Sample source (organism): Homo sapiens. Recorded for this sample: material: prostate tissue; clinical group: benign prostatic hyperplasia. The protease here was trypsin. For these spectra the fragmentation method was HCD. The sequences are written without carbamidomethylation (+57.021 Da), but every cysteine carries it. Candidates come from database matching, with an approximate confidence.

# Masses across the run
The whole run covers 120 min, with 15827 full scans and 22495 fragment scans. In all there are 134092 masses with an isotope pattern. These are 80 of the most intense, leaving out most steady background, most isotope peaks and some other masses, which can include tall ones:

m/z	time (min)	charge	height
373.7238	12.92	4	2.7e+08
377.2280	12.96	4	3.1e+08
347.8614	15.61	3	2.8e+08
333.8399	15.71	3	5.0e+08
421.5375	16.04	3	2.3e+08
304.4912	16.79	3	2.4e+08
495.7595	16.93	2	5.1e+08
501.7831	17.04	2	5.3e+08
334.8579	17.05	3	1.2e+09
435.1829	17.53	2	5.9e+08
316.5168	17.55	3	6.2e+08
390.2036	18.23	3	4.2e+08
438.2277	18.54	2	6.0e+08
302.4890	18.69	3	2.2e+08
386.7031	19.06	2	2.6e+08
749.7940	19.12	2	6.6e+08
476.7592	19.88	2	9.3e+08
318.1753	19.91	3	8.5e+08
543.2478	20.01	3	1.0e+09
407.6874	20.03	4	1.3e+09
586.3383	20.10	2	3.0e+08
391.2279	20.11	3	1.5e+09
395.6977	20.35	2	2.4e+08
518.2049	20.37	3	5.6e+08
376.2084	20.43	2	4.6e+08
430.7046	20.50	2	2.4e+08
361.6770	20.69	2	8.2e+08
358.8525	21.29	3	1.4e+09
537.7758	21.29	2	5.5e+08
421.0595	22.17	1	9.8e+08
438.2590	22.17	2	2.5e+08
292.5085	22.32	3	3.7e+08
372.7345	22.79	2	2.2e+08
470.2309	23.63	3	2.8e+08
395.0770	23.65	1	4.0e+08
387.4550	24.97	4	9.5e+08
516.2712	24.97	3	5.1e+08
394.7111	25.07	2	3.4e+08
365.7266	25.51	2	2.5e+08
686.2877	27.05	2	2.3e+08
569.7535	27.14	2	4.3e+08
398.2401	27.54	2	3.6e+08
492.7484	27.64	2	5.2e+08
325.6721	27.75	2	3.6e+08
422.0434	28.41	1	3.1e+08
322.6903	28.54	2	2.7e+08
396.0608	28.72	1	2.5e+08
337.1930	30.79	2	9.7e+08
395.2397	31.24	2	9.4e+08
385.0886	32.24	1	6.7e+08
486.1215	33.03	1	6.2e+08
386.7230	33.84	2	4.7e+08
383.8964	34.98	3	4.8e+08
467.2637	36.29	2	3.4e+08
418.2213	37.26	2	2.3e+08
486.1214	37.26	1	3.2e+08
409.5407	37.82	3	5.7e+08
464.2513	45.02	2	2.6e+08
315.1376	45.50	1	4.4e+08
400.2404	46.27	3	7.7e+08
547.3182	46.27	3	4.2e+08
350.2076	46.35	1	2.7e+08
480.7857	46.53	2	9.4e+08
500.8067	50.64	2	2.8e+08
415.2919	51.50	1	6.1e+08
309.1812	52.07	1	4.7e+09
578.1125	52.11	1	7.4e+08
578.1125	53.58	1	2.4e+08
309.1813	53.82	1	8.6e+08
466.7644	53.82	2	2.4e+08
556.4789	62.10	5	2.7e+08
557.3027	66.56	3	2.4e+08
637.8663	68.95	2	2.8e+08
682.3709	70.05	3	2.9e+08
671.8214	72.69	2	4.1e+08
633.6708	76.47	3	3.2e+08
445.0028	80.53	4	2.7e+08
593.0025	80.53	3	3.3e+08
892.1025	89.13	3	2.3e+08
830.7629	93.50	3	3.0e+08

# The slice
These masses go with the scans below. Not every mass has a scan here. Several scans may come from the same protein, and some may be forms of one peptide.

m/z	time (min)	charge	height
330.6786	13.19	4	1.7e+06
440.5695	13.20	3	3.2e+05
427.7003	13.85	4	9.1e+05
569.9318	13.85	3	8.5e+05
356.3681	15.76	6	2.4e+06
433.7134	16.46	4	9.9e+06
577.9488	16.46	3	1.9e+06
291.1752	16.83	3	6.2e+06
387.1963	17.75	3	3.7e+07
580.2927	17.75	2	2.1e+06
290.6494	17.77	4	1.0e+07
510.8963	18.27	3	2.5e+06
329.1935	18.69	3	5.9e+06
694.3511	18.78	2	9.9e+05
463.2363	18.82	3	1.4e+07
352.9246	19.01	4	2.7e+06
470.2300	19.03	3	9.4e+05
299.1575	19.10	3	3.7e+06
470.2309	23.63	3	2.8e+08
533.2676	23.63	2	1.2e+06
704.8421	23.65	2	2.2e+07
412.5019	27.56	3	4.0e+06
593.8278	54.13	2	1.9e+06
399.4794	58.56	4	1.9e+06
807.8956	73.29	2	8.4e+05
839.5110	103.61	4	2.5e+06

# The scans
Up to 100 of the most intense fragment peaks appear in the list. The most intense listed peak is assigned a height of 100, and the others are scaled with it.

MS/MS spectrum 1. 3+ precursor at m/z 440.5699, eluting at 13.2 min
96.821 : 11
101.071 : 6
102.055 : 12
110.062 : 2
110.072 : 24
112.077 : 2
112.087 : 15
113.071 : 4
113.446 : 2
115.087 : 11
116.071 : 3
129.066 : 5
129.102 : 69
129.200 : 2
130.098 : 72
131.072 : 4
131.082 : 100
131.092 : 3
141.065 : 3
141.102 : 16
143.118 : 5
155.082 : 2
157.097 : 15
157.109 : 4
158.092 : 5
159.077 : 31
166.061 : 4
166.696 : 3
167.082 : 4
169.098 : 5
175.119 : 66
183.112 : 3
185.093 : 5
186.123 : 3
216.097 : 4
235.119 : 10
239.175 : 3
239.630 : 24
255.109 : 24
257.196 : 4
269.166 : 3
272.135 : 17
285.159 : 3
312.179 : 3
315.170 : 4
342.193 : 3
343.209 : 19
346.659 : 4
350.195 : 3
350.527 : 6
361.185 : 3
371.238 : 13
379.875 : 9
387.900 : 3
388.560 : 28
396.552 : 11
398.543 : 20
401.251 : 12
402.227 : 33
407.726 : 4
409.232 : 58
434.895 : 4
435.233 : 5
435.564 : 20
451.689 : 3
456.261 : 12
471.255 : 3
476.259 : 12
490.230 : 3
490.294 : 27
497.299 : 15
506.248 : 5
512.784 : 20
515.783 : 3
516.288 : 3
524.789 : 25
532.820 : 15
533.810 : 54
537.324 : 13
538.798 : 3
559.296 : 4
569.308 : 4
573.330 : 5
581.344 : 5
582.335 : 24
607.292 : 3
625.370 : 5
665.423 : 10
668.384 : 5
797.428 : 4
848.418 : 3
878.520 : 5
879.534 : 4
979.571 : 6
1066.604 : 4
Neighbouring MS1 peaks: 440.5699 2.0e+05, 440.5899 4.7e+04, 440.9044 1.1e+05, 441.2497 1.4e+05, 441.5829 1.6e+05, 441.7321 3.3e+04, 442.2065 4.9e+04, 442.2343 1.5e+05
Assignments: 175.119 y1 +R; 371.238 y3 +PV; 186.123 y3^2+; 343.209 y6^2+ +GTR; 407.726 y7^2+ +E; 476.259 y8^2+ +H; 524.789 y9^2+ +P; 350.195 y9^3+; 402.227 y10^3+ +R; 272.135 b2 +DR; 506.248 b4 +PH; 346.659 b6^2+ +EG; 157.109 y1-H2O; 158.092 y1-NH3; 668.384 y6-NH3; 797.428 y7-NH3; 515.783 y9-H2O^2+; 255.109 b2-NH3; 434.895 precursor-NH3^3+; 102.055 imm. E; 110.072 imm. H; 112.087 imm. R-NH3; 435.233 precursor-NH3^3+ 13C; 516.288 y9-H2O^2+ 13C
Putative peptide: DRPHEGTRPVR (near certain, 99%)
From: Coronin-1A (CORO1A, P31146)

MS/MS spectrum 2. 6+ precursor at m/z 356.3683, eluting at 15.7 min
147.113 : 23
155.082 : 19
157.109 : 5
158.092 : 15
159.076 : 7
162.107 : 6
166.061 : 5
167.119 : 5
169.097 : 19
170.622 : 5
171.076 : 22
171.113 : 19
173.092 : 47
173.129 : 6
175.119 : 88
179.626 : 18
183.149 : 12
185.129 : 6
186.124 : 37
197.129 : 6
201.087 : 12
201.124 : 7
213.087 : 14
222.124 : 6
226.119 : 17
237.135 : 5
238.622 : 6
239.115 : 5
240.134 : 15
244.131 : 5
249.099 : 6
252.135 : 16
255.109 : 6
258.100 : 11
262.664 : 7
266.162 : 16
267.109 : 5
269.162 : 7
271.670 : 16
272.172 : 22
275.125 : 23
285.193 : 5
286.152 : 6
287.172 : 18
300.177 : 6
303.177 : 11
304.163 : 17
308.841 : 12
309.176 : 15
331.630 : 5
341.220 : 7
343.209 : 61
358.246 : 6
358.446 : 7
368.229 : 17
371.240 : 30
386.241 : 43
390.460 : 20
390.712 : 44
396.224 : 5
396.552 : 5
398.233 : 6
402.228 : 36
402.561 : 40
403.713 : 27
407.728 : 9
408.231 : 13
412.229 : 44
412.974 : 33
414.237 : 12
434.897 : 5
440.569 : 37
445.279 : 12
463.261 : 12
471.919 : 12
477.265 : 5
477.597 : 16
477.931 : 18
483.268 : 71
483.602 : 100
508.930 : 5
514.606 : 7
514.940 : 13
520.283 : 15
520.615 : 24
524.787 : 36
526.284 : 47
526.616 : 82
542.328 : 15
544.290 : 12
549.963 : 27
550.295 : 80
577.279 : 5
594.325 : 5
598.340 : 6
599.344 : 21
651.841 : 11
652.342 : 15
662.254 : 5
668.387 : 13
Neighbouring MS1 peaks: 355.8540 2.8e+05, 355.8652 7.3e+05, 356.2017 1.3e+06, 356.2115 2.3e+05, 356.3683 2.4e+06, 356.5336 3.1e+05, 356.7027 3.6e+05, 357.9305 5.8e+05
Assignments: 175.119 y1 +R; 371.240 y3 +PV; 343.209 y6^2+ +GTR; 407.728 y7^2+ +E; 524.787 y9^2+ +PH; 402.228 y10^3+ +R; 440.569 y11^3+ +D; 526.284 y13^3+ +EK; 549.963 y14^3+ +A; 186.124 b2 +KG; 287.172 b3 +T; 386.241 b4 +V; 157.109 y1-H2O; 158.092 y1-NH3; 668.387 y6-NH3; 594.325 y10-NH3^2+; 651.841 y11-NH3^2+; 169.097 b2-NH3; 269.162 b3-H2O; 368.229 b4-H2O; 358.246 a4; 412.229 internal GTRP; 402.561 y10^3+ 13C; 408.231 y7^2+ 13C; 526.616 y13^3+ 13C; 550.295 y14^3+ 13C; 652.342 y11-NH3^2+ 13C
Putative peptide: KGTVVAEKDRPHEGTRPVR at M+1 (near certain, 99%)
From: Coronin-1A (CORO1A, P31146)

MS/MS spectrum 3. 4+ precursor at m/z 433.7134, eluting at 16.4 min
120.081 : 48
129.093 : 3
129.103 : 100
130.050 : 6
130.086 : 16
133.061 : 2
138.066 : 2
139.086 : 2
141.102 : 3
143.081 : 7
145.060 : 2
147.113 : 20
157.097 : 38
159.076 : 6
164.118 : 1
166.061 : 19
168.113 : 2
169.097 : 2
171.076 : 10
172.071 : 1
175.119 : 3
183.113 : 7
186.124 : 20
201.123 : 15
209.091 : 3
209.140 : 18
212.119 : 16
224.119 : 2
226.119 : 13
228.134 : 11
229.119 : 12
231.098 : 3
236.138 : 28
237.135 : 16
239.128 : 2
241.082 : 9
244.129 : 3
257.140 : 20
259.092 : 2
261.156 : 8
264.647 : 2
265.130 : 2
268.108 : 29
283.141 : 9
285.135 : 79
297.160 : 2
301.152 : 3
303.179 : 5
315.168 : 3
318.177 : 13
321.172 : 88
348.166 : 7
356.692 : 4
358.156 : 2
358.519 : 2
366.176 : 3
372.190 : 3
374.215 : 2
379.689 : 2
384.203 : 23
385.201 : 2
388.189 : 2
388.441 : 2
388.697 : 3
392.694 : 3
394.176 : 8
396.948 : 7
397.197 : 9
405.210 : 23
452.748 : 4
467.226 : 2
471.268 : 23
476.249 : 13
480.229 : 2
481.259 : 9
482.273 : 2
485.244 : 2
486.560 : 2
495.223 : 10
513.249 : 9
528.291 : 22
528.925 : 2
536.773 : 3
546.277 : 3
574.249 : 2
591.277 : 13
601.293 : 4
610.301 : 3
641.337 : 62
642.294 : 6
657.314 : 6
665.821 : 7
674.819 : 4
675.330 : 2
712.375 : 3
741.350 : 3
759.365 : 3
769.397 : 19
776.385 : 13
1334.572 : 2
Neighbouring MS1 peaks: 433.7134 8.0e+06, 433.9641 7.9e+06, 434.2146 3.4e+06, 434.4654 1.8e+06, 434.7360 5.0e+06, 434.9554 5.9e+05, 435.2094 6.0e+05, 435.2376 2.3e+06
Assignments: 147.113 y1 +K; 261.156 y2 +N; 318.177 y3 +G; 405.210 y4 +S; 476.249 y5 +A; 591.277 y6 +D; 776.385 y8 +GK; 388.697 y8^2+; 452.748 y9^2+ +K; 481.259 y10^2+ +G; 321.172 y10^3+; 610.301 y12^2+ +EE; 674.819 y13^2+ +E; 528.925 y15^3+ +HV; 396.948 y15^4+; 285.135 b2 +FH; 384.203 b3 +V; 513.249 b4 +E; 642.294 b5 +E; 129.103 y1-H2O; 130.086 y1-NH3; 244.129 y2-NH3; 301.152 y3-NH3; 388.189 y4-NH3; 574.249 y6-NH3; 759.365 y8-NH3; 379.689 y8-H2O^2+; 536.773 y11-H2O^2+; 601.293 y12-H2O^2+; 665.821 y13-H2O^2+; 257.140 a2; 145.060 internal SG; 159.076 internal AS; 172.071 internal GN; 186.124 internal GK; 201.123 internal VE-CO; 209.140 internal HV-CO; 229.119 internal VE; 231.098 internal EE-CO; 237.135 internal HV; 241.082 internal EE-H2O; 259.092 internal EE; 315.168 internal EGK; 348.166 internal HVE-H2O; 366.176 internal HVE; 372.190 internal EGKG; 495.223 internal HVEE; 120.081 imm. F; 397.197 y15^4+ 13C
Putative peptide: FHVEEEGKGKDASGNK (near certain, 99%)
From: Phosphoglycerate kinase 1 (PGK1, P00558)

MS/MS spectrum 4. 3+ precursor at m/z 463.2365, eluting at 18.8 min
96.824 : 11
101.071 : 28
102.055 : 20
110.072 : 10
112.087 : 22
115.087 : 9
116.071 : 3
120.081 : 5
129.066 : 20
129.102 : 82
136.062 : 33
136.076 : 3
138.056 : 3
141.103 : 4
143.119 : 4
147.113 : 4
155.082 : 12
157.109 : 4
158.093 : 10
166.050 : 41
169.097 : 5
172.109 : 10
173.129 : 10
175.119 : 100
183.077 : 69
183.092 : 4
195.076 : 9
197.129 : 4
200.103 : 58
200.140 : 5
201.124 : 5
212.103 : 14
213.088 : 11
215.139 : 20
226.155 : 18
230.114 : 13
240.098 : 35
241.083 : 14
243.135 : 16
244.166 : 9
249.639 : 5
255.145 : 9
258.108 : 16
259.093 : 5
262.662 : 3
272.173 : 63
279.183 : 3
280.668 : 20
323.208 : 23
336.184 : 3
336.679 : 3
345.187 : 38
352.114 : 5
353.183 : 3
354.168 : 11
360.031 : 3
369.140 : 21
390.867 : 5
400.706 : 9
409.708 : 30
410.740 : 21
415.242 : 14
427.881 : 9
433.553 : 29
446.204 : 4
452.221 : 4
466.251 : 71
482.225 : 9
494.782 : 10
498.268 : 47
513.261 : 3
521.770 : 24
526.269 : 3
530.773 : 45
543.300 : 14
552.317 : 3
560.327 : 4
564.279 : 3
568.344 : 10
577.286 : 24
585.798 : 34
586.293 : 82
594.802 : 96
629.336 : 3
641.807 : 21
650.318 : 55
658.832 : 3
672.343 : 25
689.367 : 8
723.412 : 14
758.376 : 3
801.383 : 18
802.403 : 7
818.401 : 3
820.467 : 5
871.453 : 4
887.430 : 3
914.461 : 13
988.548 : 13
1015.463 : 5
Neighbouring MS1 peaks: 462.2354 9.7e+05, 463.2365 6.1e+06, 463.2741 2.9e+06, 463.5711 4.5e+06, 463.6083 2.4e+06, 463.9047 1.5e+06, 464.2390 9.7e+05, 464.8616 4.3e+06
Assignments: 175.119 y1 +R; 560.327 y4 +QTR; 280.668 y4^2+; 689.367 y5 +E; 345.187 y5^2+; 409.708 y6^2+ +E; 466.251 y7^2+ +L; 530.773 y8^2+ +E; 594.802 y9^2+ +Q; 658.832 y10^2+ +Q; 200.103 b2 +AQ; 157.109 y1-H2O; 158.093 y1-NH3; 415.242 y3-NH3; 543.300 y4-NH3; 672.343 y5-NH3; 336.184 y5-H2O^2+; 336.679 y5-NH3^2+; 801.383 y6-NH3; 400.706 y6-H2O^2+; 914.461 y7-NH3; 521.770 y8-H2O^2+; 585.798 y9-H2O^2+; 586.293 y9-NH3^2+; 650.318 y10-NH3^2+; 183.077 b2-NH3; 172.109 a2; 212.103 internal QT-H2O; 215.139 internal EL-CO; 230.114 internal QT; 240.098 internal QE-H2O; 241.083 internal EE-H2O; 243.135 internal EL; 258.108 internal QE; 259.093 internal EE; 101.071 imm. Q; 102.055 imm. E; 112.087 imm. R-NH3
Putative peptide: AQQELEEQTRR (near certain, 99%)
From: Moesin (MSN, P26038)

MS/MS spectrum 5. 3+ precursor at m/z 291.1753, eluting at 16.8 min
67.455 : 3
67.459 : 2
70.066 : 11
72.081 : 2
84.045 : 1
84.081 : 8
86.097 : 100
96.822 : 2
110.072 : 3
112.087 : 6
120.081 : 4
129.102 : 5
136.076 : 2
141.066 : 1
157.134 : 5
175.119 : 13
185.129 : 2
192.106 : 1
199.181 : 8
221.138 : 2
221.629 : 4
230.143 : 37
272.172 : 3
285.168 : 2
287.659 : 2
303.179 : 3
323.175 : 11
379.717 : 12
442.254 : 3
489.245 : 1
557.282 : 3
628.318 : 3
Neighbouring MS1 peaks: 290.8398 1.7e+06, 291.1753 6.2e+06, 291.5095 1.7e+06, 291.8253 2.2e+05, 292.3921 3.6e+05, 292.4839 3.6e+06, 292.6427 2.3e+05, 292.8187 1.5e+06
Assignments: 175.119 y1 +R; 230.143 y3^2+ +QR; 287.659 y4^2+ +D; 192.106 y4^3+; 323.175 y5^2+ +A; 379.717 y6^2+ +L; 442.254 y3-NH3; 221.629 y3-NH3^2+; 557.282 y4-NH3; 628.318 y5-NH3; 199.181 a2; 285.168 precursor-H2O^3+; 157.134 internal LA-CO; 185.129 internal LA; 84.045 imm. Q-NH3; 86.097 imm. L/I; 112.087 imm. R-NH3
Putative peptide: LLADQRR (very likely, 95%)
From: Sorbin and SH3 domain-containing protein 1 (SORBS1, Q9BX66)

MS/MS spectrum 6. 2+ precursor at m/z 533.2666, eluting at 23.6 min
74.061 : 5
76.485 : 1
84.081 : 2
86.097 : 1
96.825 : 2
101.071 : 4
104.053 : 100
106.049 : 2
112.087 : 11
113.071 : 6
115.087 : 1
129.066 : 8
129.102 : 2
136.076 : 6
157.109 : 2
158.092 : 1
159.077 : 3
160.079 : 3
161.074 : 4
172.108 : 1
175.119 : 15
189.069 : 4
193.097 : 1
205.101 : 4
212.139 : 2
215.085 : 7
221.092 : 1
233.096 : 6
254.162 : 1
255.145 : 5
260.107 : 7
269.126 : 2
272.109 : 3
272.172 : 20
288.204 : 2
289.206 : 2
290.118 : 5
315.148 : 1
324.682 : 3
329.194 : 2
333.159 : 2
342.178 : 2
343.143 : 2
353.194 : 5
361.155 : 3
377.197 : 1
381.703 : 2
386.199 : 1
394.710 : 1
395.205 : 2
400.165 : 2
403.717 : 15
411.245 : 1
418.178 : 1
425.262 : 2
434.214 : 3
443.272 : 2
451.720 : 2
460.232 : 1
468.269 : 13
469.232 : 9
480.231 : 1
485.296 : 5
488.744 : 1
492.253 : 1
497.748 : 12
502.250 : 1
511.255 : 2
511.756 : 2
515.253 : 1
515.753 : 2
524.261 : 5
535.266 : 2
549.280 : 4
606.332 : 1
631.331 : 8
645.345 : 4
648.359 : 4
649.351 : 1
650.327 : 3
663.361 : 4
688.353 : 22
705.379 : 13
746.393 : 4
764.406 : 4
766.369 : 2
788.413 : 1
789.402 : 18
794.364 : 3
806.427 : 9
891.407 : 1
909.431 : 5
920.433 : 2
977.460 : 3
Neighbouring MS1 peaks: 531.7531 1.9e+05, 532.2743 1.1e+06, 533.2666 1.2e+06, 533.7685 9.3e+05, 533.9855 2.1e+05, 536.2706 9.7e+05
Assignments: 175.119 y1 +R; 272.172 y2 +P; 485.296 y4 +GR; 648.359 y5 +Y; 324.682 y5^2+; 705.379 y6 +G; 353.194 y6^2+; 806.427 y7 +T; 403.717 y7^2+; 497.748 y9^2+ +GM; 129.066 b2 +AG; 260.107 b3 +M; 361.155 b4 +T; 418.178 b5 +G; 794.364 b8 +YGR; 891.407 b9 +P; 157.109 y1-H2O; 158.092 y1-NH3; 254.162 y2-H2O; 255.145 y2-NH3; 411.245 y3-NH3; 468.269 y4-NH3; 631.331 y5-NH3; 688.353 y6-NH3; 788.413 y7-H2O; 789.402 y7-NH3; 394.710 y7-H2O^2+; 395.205 y7-NH3^2+; 920.433 y8-NH3; 460.232 y8-H2O^2+; 977.460 y9-NH3; 488.744 y9-H2O^2+; 343.143 b4-H2O; 400.165 b5-H2O; 101.071 a2; 333.159 a4; 766.369 a8; 524.261 precursor-H2O^2+; 159.077 internal TG; 161.074 internal GM-CO; 189.069 internal GM; 193.097 internal GY-CO; 205.101 internal MT-CO; 215.085 internal MT-H2O; 221.092 internal GY; 233.096 internal MT; 272.109 internal GMT-H2O; 290.118 internal GMT; 377.197 internal YGR; 434.214 internal GYGR; 74.061 imm. T; 104.053 imm. M; 112.087 imm. R-NH3; 136.076 imm. Y
Putative peptide: AGMTGYGRPR (near certain, 99%)
From: Transgelin (TAGLN, Q01995)

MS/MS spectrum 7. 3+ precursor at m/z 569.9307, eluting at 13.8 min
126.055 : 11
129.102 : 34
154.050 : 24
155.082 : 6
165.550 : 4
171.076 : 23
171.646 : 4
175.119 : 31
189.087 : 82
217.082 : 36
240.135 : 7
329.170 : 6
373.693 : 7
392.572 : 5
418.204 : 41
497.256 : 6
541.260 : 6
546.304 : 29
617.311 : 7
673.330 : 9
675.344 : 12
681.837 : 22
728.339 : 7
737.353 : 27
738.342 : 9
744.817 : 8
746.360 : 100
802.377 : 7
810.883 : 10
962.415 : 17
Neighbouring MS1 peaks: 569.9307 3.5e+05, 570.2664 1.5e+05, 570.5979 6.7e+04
Assignments: 175.119 y1 +R; 418.204 y3 +NE; 546.304 y4 +K; 675.344 y5 +E; 373.693 y6^2+ +A; 617.311 y10^2+; 681.837 y11^2+ +E; 746.360 y12^2+ +E; 810.883 y13^2+ +E; 217.082 b2 +SE; 962.415 b8; 329.170 y5-H2O^2+; 673.330 y11-NH3^2+; 737.353 y12-H2O^2+; 802.377 y13-NH3^2+; 189.087 a2
Putative peptide: SEEERTTEAEKNER (near certain, 99%)
From: Moesin (MSN, P26038)

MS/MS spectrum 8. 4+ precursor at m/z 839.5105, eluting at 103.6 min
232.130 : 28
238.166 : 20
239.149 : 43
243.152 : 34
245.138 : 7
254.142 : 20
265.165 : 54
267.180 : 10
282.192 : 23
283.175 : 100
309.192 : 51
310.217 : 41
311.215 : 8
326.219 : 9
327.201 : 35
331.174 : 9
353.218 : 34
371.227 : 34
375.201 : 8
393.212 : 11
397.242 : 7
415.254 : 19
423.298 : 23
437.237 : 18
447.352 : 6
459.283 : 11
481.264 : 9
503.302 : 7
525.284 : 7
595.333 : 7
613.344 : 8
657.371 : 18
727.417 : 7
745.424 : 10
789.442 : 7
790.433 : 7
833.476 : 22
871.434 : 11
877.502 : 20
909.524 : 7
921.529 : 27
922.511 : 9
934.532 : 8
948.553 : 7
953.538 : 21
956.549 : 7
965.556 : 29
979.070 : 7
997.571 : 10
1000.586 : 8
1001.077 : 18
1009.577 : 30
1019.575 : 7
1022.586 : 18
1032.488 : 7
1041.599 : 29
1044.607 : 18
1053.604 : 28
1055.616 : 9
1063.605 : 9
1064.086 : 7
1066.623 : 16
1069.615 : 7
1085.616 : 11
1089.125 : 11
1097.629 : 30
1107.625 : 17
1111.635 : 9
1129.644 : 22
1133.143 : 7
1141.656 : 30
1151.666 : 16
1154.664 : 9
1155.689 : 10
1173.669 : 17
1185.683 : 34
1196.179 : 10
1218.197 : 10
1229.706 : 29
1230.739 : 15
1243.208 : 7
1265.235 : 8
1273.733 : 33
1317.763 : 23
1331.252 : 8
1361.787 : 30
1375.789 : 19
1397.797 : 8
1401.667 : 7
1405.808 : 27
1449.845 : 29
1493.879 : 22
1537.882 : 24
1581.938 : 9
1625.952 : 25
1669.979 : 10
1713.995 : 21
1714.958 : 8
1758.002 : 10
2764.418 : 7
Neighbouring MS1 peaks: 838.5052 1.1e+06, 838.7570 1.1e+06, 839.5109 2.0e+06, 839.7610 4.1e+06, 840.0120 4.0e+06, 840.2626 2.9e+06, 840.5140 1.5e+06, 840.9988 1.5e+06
Assignments: none
Putative peptide: no confident match

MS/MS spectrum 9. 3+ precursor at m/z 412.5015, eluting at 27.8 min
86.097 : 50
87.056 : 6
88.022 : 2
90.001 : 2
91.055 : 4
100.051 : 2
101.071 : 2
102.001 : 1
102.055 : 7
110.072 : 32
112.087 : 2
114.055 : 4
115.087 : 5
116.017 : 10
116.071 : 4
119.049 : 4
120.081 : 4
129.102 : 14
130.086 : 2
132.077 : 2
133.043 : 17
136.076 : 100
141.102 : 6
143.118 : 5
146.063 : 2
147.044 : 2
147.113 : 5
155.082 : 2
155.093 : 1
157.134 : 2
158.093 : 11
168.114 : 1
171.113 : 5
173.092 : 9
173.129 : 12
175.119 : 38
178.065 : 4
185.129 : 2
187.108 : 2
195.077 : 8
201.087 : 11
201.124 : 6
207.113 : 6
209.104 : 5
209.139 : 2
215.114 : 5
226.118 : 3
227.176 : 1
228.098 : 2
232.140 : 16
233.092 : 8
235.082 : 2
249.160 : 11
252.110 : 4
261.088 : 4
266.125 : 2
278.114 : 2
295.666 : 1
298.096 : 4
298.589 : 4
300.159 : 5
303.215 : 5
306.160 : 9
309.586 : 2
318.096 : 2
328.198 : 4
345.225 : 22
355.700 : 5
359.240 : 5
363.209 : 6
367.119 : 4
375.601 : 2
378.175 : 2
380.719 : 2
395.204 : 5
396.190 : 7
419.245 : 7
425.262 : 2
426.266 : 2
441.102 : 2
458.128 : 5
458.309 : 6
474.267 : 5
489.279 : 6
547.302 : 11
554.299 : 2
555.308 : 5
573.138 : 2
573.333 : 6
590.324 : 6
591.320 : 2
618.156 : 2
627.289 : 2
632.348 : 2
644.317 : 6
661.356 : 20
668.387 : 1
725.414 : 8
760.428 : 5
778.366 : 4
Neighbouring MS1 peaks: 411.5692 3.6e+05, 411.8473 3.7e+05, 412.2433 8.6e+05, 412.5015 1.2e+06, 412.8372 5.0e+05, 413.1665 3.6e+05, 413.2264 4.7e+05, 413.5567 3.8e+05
Assignments: 175.119 y1 +R; 232.140 y2 +G; 345.225 y3 +L; 458.309 y4 +L; 778.366 y6 +CC; 458.128 b3 +CCH; 618.156 b4 +C; 309.586 b4^2+; 158.093 y1-NH3; 215.114 y2-NH3; 328.198 y3-NH3; 133.043 a1; 86.097 imm. L/I; 110.072 imm. H; 112.087 imm. R-NH3
Putative peptide: CCHCCLLGR (near certain, 99%)
From: Fibulin-1 (FBLN1, P23142)

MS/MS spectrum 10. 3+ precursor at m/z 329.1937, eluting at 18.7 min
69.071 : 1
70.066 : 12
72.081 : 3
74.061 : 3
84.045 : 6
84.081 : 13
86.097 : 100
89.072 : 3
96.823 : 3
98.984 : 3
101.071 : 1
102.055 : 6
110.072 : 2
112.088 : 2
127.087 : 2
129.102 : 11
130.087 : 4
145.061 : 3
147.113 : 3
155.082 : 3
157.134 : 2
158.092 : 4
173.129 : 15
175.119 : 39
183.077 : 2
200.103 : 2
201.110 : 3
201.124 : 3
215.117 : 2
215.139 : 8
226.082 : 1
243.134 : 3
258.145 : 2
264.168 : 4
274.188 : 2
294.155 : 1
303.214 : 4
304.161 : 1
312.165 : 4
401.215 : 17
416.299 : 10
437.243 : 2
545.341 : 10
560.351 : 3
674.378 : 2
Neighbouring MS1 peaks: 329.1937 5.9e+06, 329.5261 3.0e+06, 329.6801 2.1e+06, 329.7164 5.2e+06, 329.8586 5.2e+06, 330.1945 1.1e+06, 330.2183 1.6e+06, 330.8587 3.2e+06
Assignments: 175.119 y1 +R; 304.161 y2 +E; 401.215 y3 +P; 201.110 y3^2+; 215.139 b2 +TL; 158.092 y1-NH3; 74.061 a1; 258.145 internal TGV; 70.066 imm. P; 72.081 imm. V; 84.045 imm. E-H2O; 86.097 imm. L/I; 102.055 imm. E; 112.088 imm. R-NH3
Putative peptide: TLTGVLPER (very likely, 85%); alternatively anything else (long shot, 15%)
From: Ubiquitin-like domain-containing CTD phosphatase 1 (UBLCP1, Q8WVY7)

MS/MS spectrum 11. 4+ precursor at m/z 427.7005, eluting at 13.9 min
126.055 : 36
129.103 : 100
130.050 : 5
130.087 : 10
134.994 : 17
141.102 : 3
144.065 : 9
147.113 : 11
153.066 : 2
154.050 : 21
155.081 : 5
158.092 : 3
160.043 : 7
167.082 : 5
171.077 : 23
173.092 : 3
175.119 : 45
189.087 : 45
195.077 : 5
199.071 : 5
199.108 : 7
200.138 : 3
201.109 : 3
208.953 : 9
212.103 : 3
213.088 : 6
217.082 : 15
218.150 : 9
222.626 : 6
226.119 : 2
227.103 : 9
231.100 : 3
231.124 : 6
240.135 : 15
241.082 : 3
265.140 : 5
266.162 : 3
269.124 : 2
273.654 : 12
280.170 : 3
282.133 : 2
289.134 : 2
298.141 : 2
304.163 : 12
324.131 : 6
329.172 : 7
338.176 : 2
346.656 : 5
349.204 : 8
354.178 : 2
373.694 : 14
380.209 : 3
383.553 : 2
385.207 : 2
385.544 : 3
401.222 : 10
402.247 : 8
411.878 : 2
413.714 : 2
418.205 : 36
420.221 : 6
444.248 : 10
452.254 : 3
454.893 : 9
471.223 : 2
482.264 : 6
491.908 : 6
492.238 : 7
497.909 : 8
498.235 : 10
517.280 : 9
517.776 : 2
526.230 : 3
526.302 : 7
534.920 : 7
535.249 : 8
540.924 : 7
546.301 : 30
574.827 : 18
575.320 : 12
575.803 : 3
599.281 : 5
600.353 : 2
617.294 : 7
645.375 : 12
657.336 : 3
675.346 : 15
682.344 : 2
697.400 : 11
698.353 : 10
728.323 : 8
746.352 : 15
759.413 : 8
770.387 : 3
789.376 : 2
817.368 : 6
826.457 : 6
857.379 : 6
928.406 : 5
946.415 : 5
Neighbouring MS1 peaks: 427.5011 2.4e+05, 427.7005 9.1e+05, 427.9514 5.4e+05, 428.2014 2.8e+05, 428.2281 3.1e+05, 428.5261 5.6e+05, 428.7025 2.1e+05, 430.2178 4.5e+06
The same neutral mass as scan 7, at another charge and at about the same time. The peaks in common include that scan's b2, y1, y3, y4, y5, y6^2+ and y12^2+.
Assignments: 175.119 y1 +R; 304.163 y2 +E; 418.205 y3 +N; 546.301 y4 +K; 273.654 y4^2+; 675.346 y5 +E; 338.176 y5^2+; 373.694 y6^2+ +A; 411.878 y10^3+; 454.893 y11^3+ +E; 746.352 y12^2+ +E; 497.909 y12^3+; 540.924 y13^3+ +E; 217.082 b2 +SE; 158.092 y1-NH3; 265.140 y4-NH3^2+; 657.336 y5-H2O; 329.172 y5-H2O^2+; 199.071 b2-H2O; 189.087 a2
Putative peptide: SEEERTTEAEKNER (near certain, 99%)
From: Moesin (MSN, P26038)

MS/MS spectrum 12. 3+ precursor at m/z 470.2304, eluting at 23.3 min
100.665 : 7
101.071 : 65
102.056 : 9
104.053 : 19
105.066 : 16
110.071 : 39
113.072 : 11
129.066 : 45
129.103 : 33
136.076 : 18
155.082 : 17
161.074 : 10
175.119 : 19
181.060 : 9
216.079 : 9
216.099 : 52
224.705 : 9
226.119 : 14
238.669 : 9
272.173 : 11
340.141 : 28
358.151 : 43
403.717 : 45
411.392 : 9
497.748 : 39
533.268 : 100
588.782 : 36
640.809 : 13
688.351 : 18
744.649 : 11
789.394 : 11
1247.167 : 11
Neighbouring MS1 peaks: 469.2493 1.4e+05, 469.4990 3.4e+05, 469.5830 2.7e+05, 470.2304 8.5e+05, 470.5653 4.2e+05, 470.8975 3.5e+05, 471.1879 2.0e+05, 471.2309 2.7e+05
Compared with scan 6, this peptide measures about 343.15 Da heavier. The two peak together, so the shorter may have broken off the longer in the ion source. Shared peaks include scan 6's y1, y2, y7^2+ and y9^2+.
Assignments: 175.119 y1 +R; 272.173 y2 +P; 403.717 y7^2+; 497.748 y9^2+ +GM; 533.268 y10^2+ +A; 640.809 y12^2+ +SQ; 129.066 b2 +GA; 216.099 b3 +S; 688.351 y6-NH3; 789.394 y7-NH3; 588.782 y11-NH3^2+; 101.071 a2; 104.053 imm. M; 136.076 imm. Y
Putative peptide: GASQAGMTGYGRPR (near certain, 99%)
From: Transgelin (TAGLN, Q01995)

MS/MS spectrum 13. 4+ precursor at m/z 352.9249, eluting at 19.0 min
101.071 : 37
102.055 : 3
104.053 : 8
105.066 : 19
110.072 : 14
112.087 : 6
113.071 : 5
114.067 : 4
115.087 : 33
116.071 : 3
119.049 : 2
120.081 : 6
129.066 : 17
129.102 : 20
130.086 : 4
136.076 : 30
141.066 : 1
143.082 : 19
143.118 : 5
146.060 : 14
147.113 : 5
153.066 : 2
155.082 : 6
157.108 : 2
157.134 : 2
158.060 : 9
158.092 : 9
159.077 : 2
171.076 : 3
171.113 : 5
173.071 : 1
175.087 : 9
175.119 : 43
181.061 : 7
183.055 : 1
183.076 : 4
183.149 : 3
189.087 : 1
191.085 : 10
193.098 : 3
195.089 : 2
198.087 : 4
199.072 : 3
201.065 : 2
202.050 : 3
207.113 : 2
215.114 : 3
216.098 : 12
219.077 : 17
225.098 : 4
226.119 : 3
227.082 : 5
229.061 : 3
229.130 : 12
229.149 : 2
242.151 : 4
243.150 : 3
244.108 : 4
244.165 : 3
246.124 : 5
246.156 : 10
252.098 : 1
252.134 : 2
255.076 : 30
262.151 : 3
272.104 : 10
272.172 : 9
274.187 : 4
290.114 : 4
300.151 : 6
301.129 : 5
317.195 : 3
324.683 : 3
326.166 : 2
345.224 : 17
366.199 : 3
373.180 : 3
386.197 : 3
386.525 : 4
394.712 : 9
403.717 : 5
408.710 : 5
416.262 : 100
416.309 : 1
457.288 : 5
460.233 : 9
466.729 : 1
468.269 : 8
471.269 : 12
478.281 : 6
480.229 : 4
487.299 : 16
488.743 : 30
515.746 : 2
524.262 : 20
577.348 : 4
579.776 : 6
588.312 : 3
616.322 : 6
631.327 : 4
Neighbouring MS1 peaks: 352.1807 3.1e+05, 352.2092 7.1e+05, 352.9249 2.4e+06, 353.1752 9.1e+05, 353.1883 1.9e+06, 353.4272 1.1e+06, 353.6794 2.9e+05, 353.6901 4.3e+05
Same neutral mass as scan 12, in a different charge state, but 4 min earlier. The peaks in common include that scan's b2, b3, y1, y2 and y7^2+.
Assignments: 175.119 y1 +R; 272.172 y2 +P; 243.150 y4^2+ +GR; 324.683 y5^2+ +Y; 403.717 y7^2+ +TG; 129.066 b2 +GA; 216.098 b3 +S; 157.108 y1-H2O; 158.092 y1-NH3; 468.269 y4-NH3; 631.327 y5-NH3; 394.712 y7-H2O^2+; 460.233 y8-H2O^2+; 488.743 y9-H2O^2+; 524.262 y10-H2O^2+; 198.087 b3-H2O; 101.071 a2; 104.053 imm. M; 112.087 imm. R-NH3; 136.076 imm. Y
Putative peptide: GASQAGMTGYGRPR (near certain, 98%)
From: Transgelin (TAGLN, Q01995)

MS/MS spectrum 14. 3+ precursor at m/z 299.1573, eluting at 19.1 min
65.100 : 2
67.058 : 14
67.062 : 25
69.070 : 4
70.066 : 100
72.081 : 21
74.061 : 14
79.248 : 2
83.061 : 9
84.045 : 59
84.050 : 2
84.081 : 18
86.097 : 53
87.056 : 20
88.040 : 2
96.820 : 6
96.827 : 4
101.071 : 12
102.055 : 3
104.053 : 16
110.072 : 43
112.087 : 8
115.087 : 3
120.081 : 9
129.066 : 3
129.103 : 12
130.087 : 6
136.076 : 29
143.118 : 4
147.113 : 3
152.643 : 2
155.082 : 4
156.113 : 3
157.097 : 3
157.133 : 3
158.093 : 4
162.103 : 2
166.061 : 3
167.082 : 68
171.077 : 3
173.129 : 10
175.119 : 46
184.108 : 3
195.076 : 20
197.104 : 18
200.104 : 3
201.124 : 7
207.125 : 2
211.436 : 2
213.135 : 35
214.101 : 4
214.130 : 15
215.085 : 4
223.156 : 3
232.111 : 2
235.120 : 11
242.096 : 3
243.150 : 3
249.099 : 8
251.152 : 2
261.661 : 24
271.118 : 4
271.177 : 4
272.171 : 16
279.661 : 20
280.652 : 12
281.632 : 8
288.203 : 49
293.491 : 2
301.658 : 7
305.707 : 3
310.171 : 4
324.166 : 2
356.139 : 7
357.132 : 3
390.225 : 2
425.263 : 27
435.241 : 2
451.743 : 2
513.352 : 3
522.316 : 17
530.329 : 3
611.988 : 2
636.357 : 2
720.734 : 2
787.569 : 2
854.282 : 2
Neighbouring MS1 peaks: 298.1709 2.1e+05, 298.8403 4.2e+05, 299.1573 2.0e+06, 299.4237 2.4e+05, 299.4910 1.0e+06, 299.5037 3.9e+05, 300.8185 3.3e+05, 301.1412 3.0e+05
Assignments: 175.119 y1 +R; 288.203 y2 +I; 425.263 y3 +H; 213.135 y3^2+; 522.316 y4 +P; 261.661 y4^2+; 636.357 y5 +N; 158.093 y1-NH3; 271.177 y2-NH3; 310.171 y5-NH3^2+; 242.096 b2-H2O; 356.139 b3-H2O; 101.071 a1; 232.111 a2; 207.125 internal PH-CO; 223.156 internal HI-CO; 235.120 internal PH; 251.152 internal HI; 70.066 imm. P; 84.045 imm. Q-NH3; 86.097 imm. L/I; 87.056 imm. N; 104.053 imm. M; 110.072 imm. H; 112.087 imm. R-NH3
Putative peptide: QMNPHIR (near certain, 99%)
From: Ubiquitin-like modifier-activating enzyme 1 (UBA1, P22314)

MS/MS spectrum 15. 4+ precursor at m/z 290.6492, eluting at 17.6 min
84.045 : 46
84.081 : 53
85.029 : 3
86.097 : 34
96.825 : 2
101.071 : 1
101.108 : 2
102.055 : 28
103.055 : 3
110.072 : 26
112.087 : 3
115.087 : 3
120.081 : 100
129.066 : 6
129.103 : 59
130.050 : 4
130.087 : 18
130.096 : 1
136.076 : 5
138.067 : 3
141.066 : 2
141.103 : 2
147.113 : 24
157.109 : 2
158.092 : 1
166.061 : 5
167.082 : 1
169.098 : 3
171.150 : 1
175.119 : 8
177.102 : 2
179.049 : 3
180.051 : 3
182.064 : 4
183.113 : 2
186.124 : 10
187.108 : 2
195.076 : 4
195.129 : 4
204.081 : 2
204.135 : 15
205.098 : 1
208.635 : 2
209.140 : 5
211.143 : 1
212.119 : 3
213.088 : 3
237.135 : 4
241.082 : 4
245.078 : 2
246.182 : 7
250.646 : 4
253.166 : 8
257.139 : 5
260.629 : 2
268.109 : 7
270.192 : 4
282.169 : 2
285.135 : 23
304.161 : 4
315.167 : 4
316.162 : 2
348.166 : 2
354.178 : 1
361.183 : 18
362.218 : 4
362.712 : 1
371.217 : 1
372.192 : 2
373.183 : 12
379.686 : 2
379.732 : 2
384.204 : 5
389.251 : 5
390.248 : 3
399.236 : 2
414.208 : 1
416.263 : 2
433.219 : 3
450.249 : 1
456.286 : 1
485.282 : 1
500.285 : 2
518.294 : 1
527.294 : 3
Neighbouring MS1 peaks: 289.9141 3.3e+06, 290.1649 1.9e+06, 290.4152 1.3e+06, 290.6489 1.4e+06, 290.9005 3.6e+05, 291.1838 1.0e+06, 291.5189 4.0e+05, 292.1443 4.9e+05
Compared with scan 3, this peptide measures about 572.26 Da lighter. Shared peaks include scan 3's b2, b3 and y1. Moved by the same mass, divided by the ion's charge: scan 3's y8 to 204.135 (y2 here), y10^2+ to 195.129 (y4^2+ here).
Assignments: 147.113 y1 +K; 204.135 y2 +G; 389.251 y4 +GK; 195.129 y4^2+; 518.294 y5 +E; 285.135 b2 +FH; 384.204 b3 +V; 129.103 y1-H2O; 130.087 y1-NH3; 186.124 y2-H2O; 187.108 y2-NH3; 500.285 y5-H2O; 250.646 y5-H2O^2+; 315.167 y6-H2O^2+; 379.686 y7-H2O^2+; 257.139 a2; 84.045 imm. E-H2O; 84.081 imm. K-NH3; 101.108 imm. K; 102.055 imm. E; 110.072 imm. H; 120.081 imm. F
Putative peptide: FHVEEEGKGK (near certain, 99%)
From: Phosphoglycerate kinase 1 (PGK1, P00558)

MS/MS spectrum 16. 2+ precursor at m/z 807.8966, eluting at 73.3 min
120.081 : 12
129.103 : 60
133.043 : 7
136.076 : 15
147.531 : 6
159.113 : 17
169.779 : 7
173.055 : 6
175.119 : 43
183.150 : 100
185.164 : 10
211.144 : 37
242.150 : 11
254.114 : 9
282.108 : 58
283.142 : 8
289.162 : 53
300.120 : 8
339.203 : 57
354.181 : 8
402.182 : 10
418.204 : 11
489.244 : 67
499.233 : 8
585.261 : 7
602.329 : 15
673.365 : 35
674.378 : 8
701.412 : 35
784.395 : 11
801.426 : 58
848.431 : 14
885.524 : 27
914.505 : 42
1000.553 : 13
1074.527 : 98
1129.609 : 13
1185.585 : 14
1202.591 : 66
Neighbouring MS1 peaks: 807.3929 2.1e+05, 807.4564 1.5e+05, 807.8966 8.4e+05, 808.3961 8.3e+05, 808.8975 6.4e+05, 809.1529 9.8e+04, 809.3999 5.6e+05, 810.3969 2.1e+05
Assignments: 175.119 y1 +R; 289.162 y2 +N; 418.204 y3 +E; 489.244 y4 +A; 602.329 y5 +I; 673.365 y6 +A; 801.426 y7 +Q; 914.505 y8 +I; 1074.527 y9 +C; 1202.591 y10 +Q; 300.120 b3 +DSP; 784.395 y7-NH3; 1185.585 y10-NH3; 282.108 b3-H2O; 183.150 internal PI-CO; 211.144 internal PI; 242.150 internal IQ; 339.203 internal PIQ; 402.182 internal IQC; 499.233 internal PIQC; 133.043 imm. C(cam)
Putative peptide: DSPIQCIQAIAENR (near certain, 99%)
From: Lactotransferrin (LTF, P02788)

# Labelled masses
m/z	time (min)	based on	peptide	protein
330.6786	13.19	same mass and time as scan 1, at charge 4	DRPHEGTRPVR	CORO1A
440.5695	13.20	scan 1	DRPHEGTRPVR	CORO1A
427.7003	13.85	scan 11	SEEERTTEAEKNER	MSN
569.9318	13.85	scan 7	SEEERTTEAEKNER	MSN
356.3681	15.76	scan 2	KGTVVAEKDRPHEGTRPVR at M+1	CORO1A
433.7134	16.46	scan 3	FHVEEEGKGKDASGNK	PGK1
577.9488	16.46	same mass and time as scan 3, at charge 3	FHVEEEGKGKDASGNK	PGK1
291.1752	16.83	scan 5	LLADQRR	SORBS1
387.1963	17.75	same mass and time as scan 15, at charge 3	FHVEEEGKGK	PGK1
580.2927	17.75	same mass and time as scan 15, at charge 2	FHVEEEGKGK	PGK1
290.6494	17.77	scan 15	FHVEEEGKGK	PGK1
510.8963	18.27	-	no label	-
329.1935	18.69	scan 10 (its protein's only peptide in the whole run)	TLTGVLPER	UBLCP1 (rests on one peptide)
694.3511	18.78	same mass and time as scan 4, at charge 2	AQQELEEQTRR	MSN
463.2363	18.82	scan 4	AQQELEEQTRR	MSN
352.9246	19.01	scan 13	GASQAGMTGYGRPR	TAGLN
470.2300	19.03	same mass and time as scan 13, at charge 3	GASQAGMTGYGRPR	TAGLN
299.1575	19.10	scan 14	QMNPHIR	UBA1
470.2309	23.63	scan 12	GASQAGMTGYGRPR	TAGLN
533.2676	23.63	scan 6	AGMTGYGRPR	TAGLN
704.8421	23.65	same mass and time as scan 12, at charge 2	GASQAGMTGYGRPR	TAGLN
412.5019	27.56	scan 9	CCHCCLLGR	FBLN1
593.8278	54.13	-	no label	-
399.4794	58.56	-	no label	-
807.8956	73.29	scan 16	DSPIQCIQAIAENR	LTF
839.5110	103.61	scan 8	no label	-

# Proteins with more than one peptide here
- Scans 1 and 2: 2 peptides of Coronin-1A (CORO1A, P31146). These scans cover residues 207-225 of its 461 residues.
- Scans 3 and 15: 2 peptides of Phosphoglycerate kinase 1 (PGK1, P00558). These scans cover residues 124-139 of its 417 residues.
- Scans 4, 7 and 11: 2 peptides of Moesin (MSN, P26038). These scans cover residues 361-371 and 504-517 of its 577 residues.
- Scans 6, 12 and 13: 2 peptides of Transgelin (TAGLN, Q01995). These scans cover residues 184-197 of its 201 residues.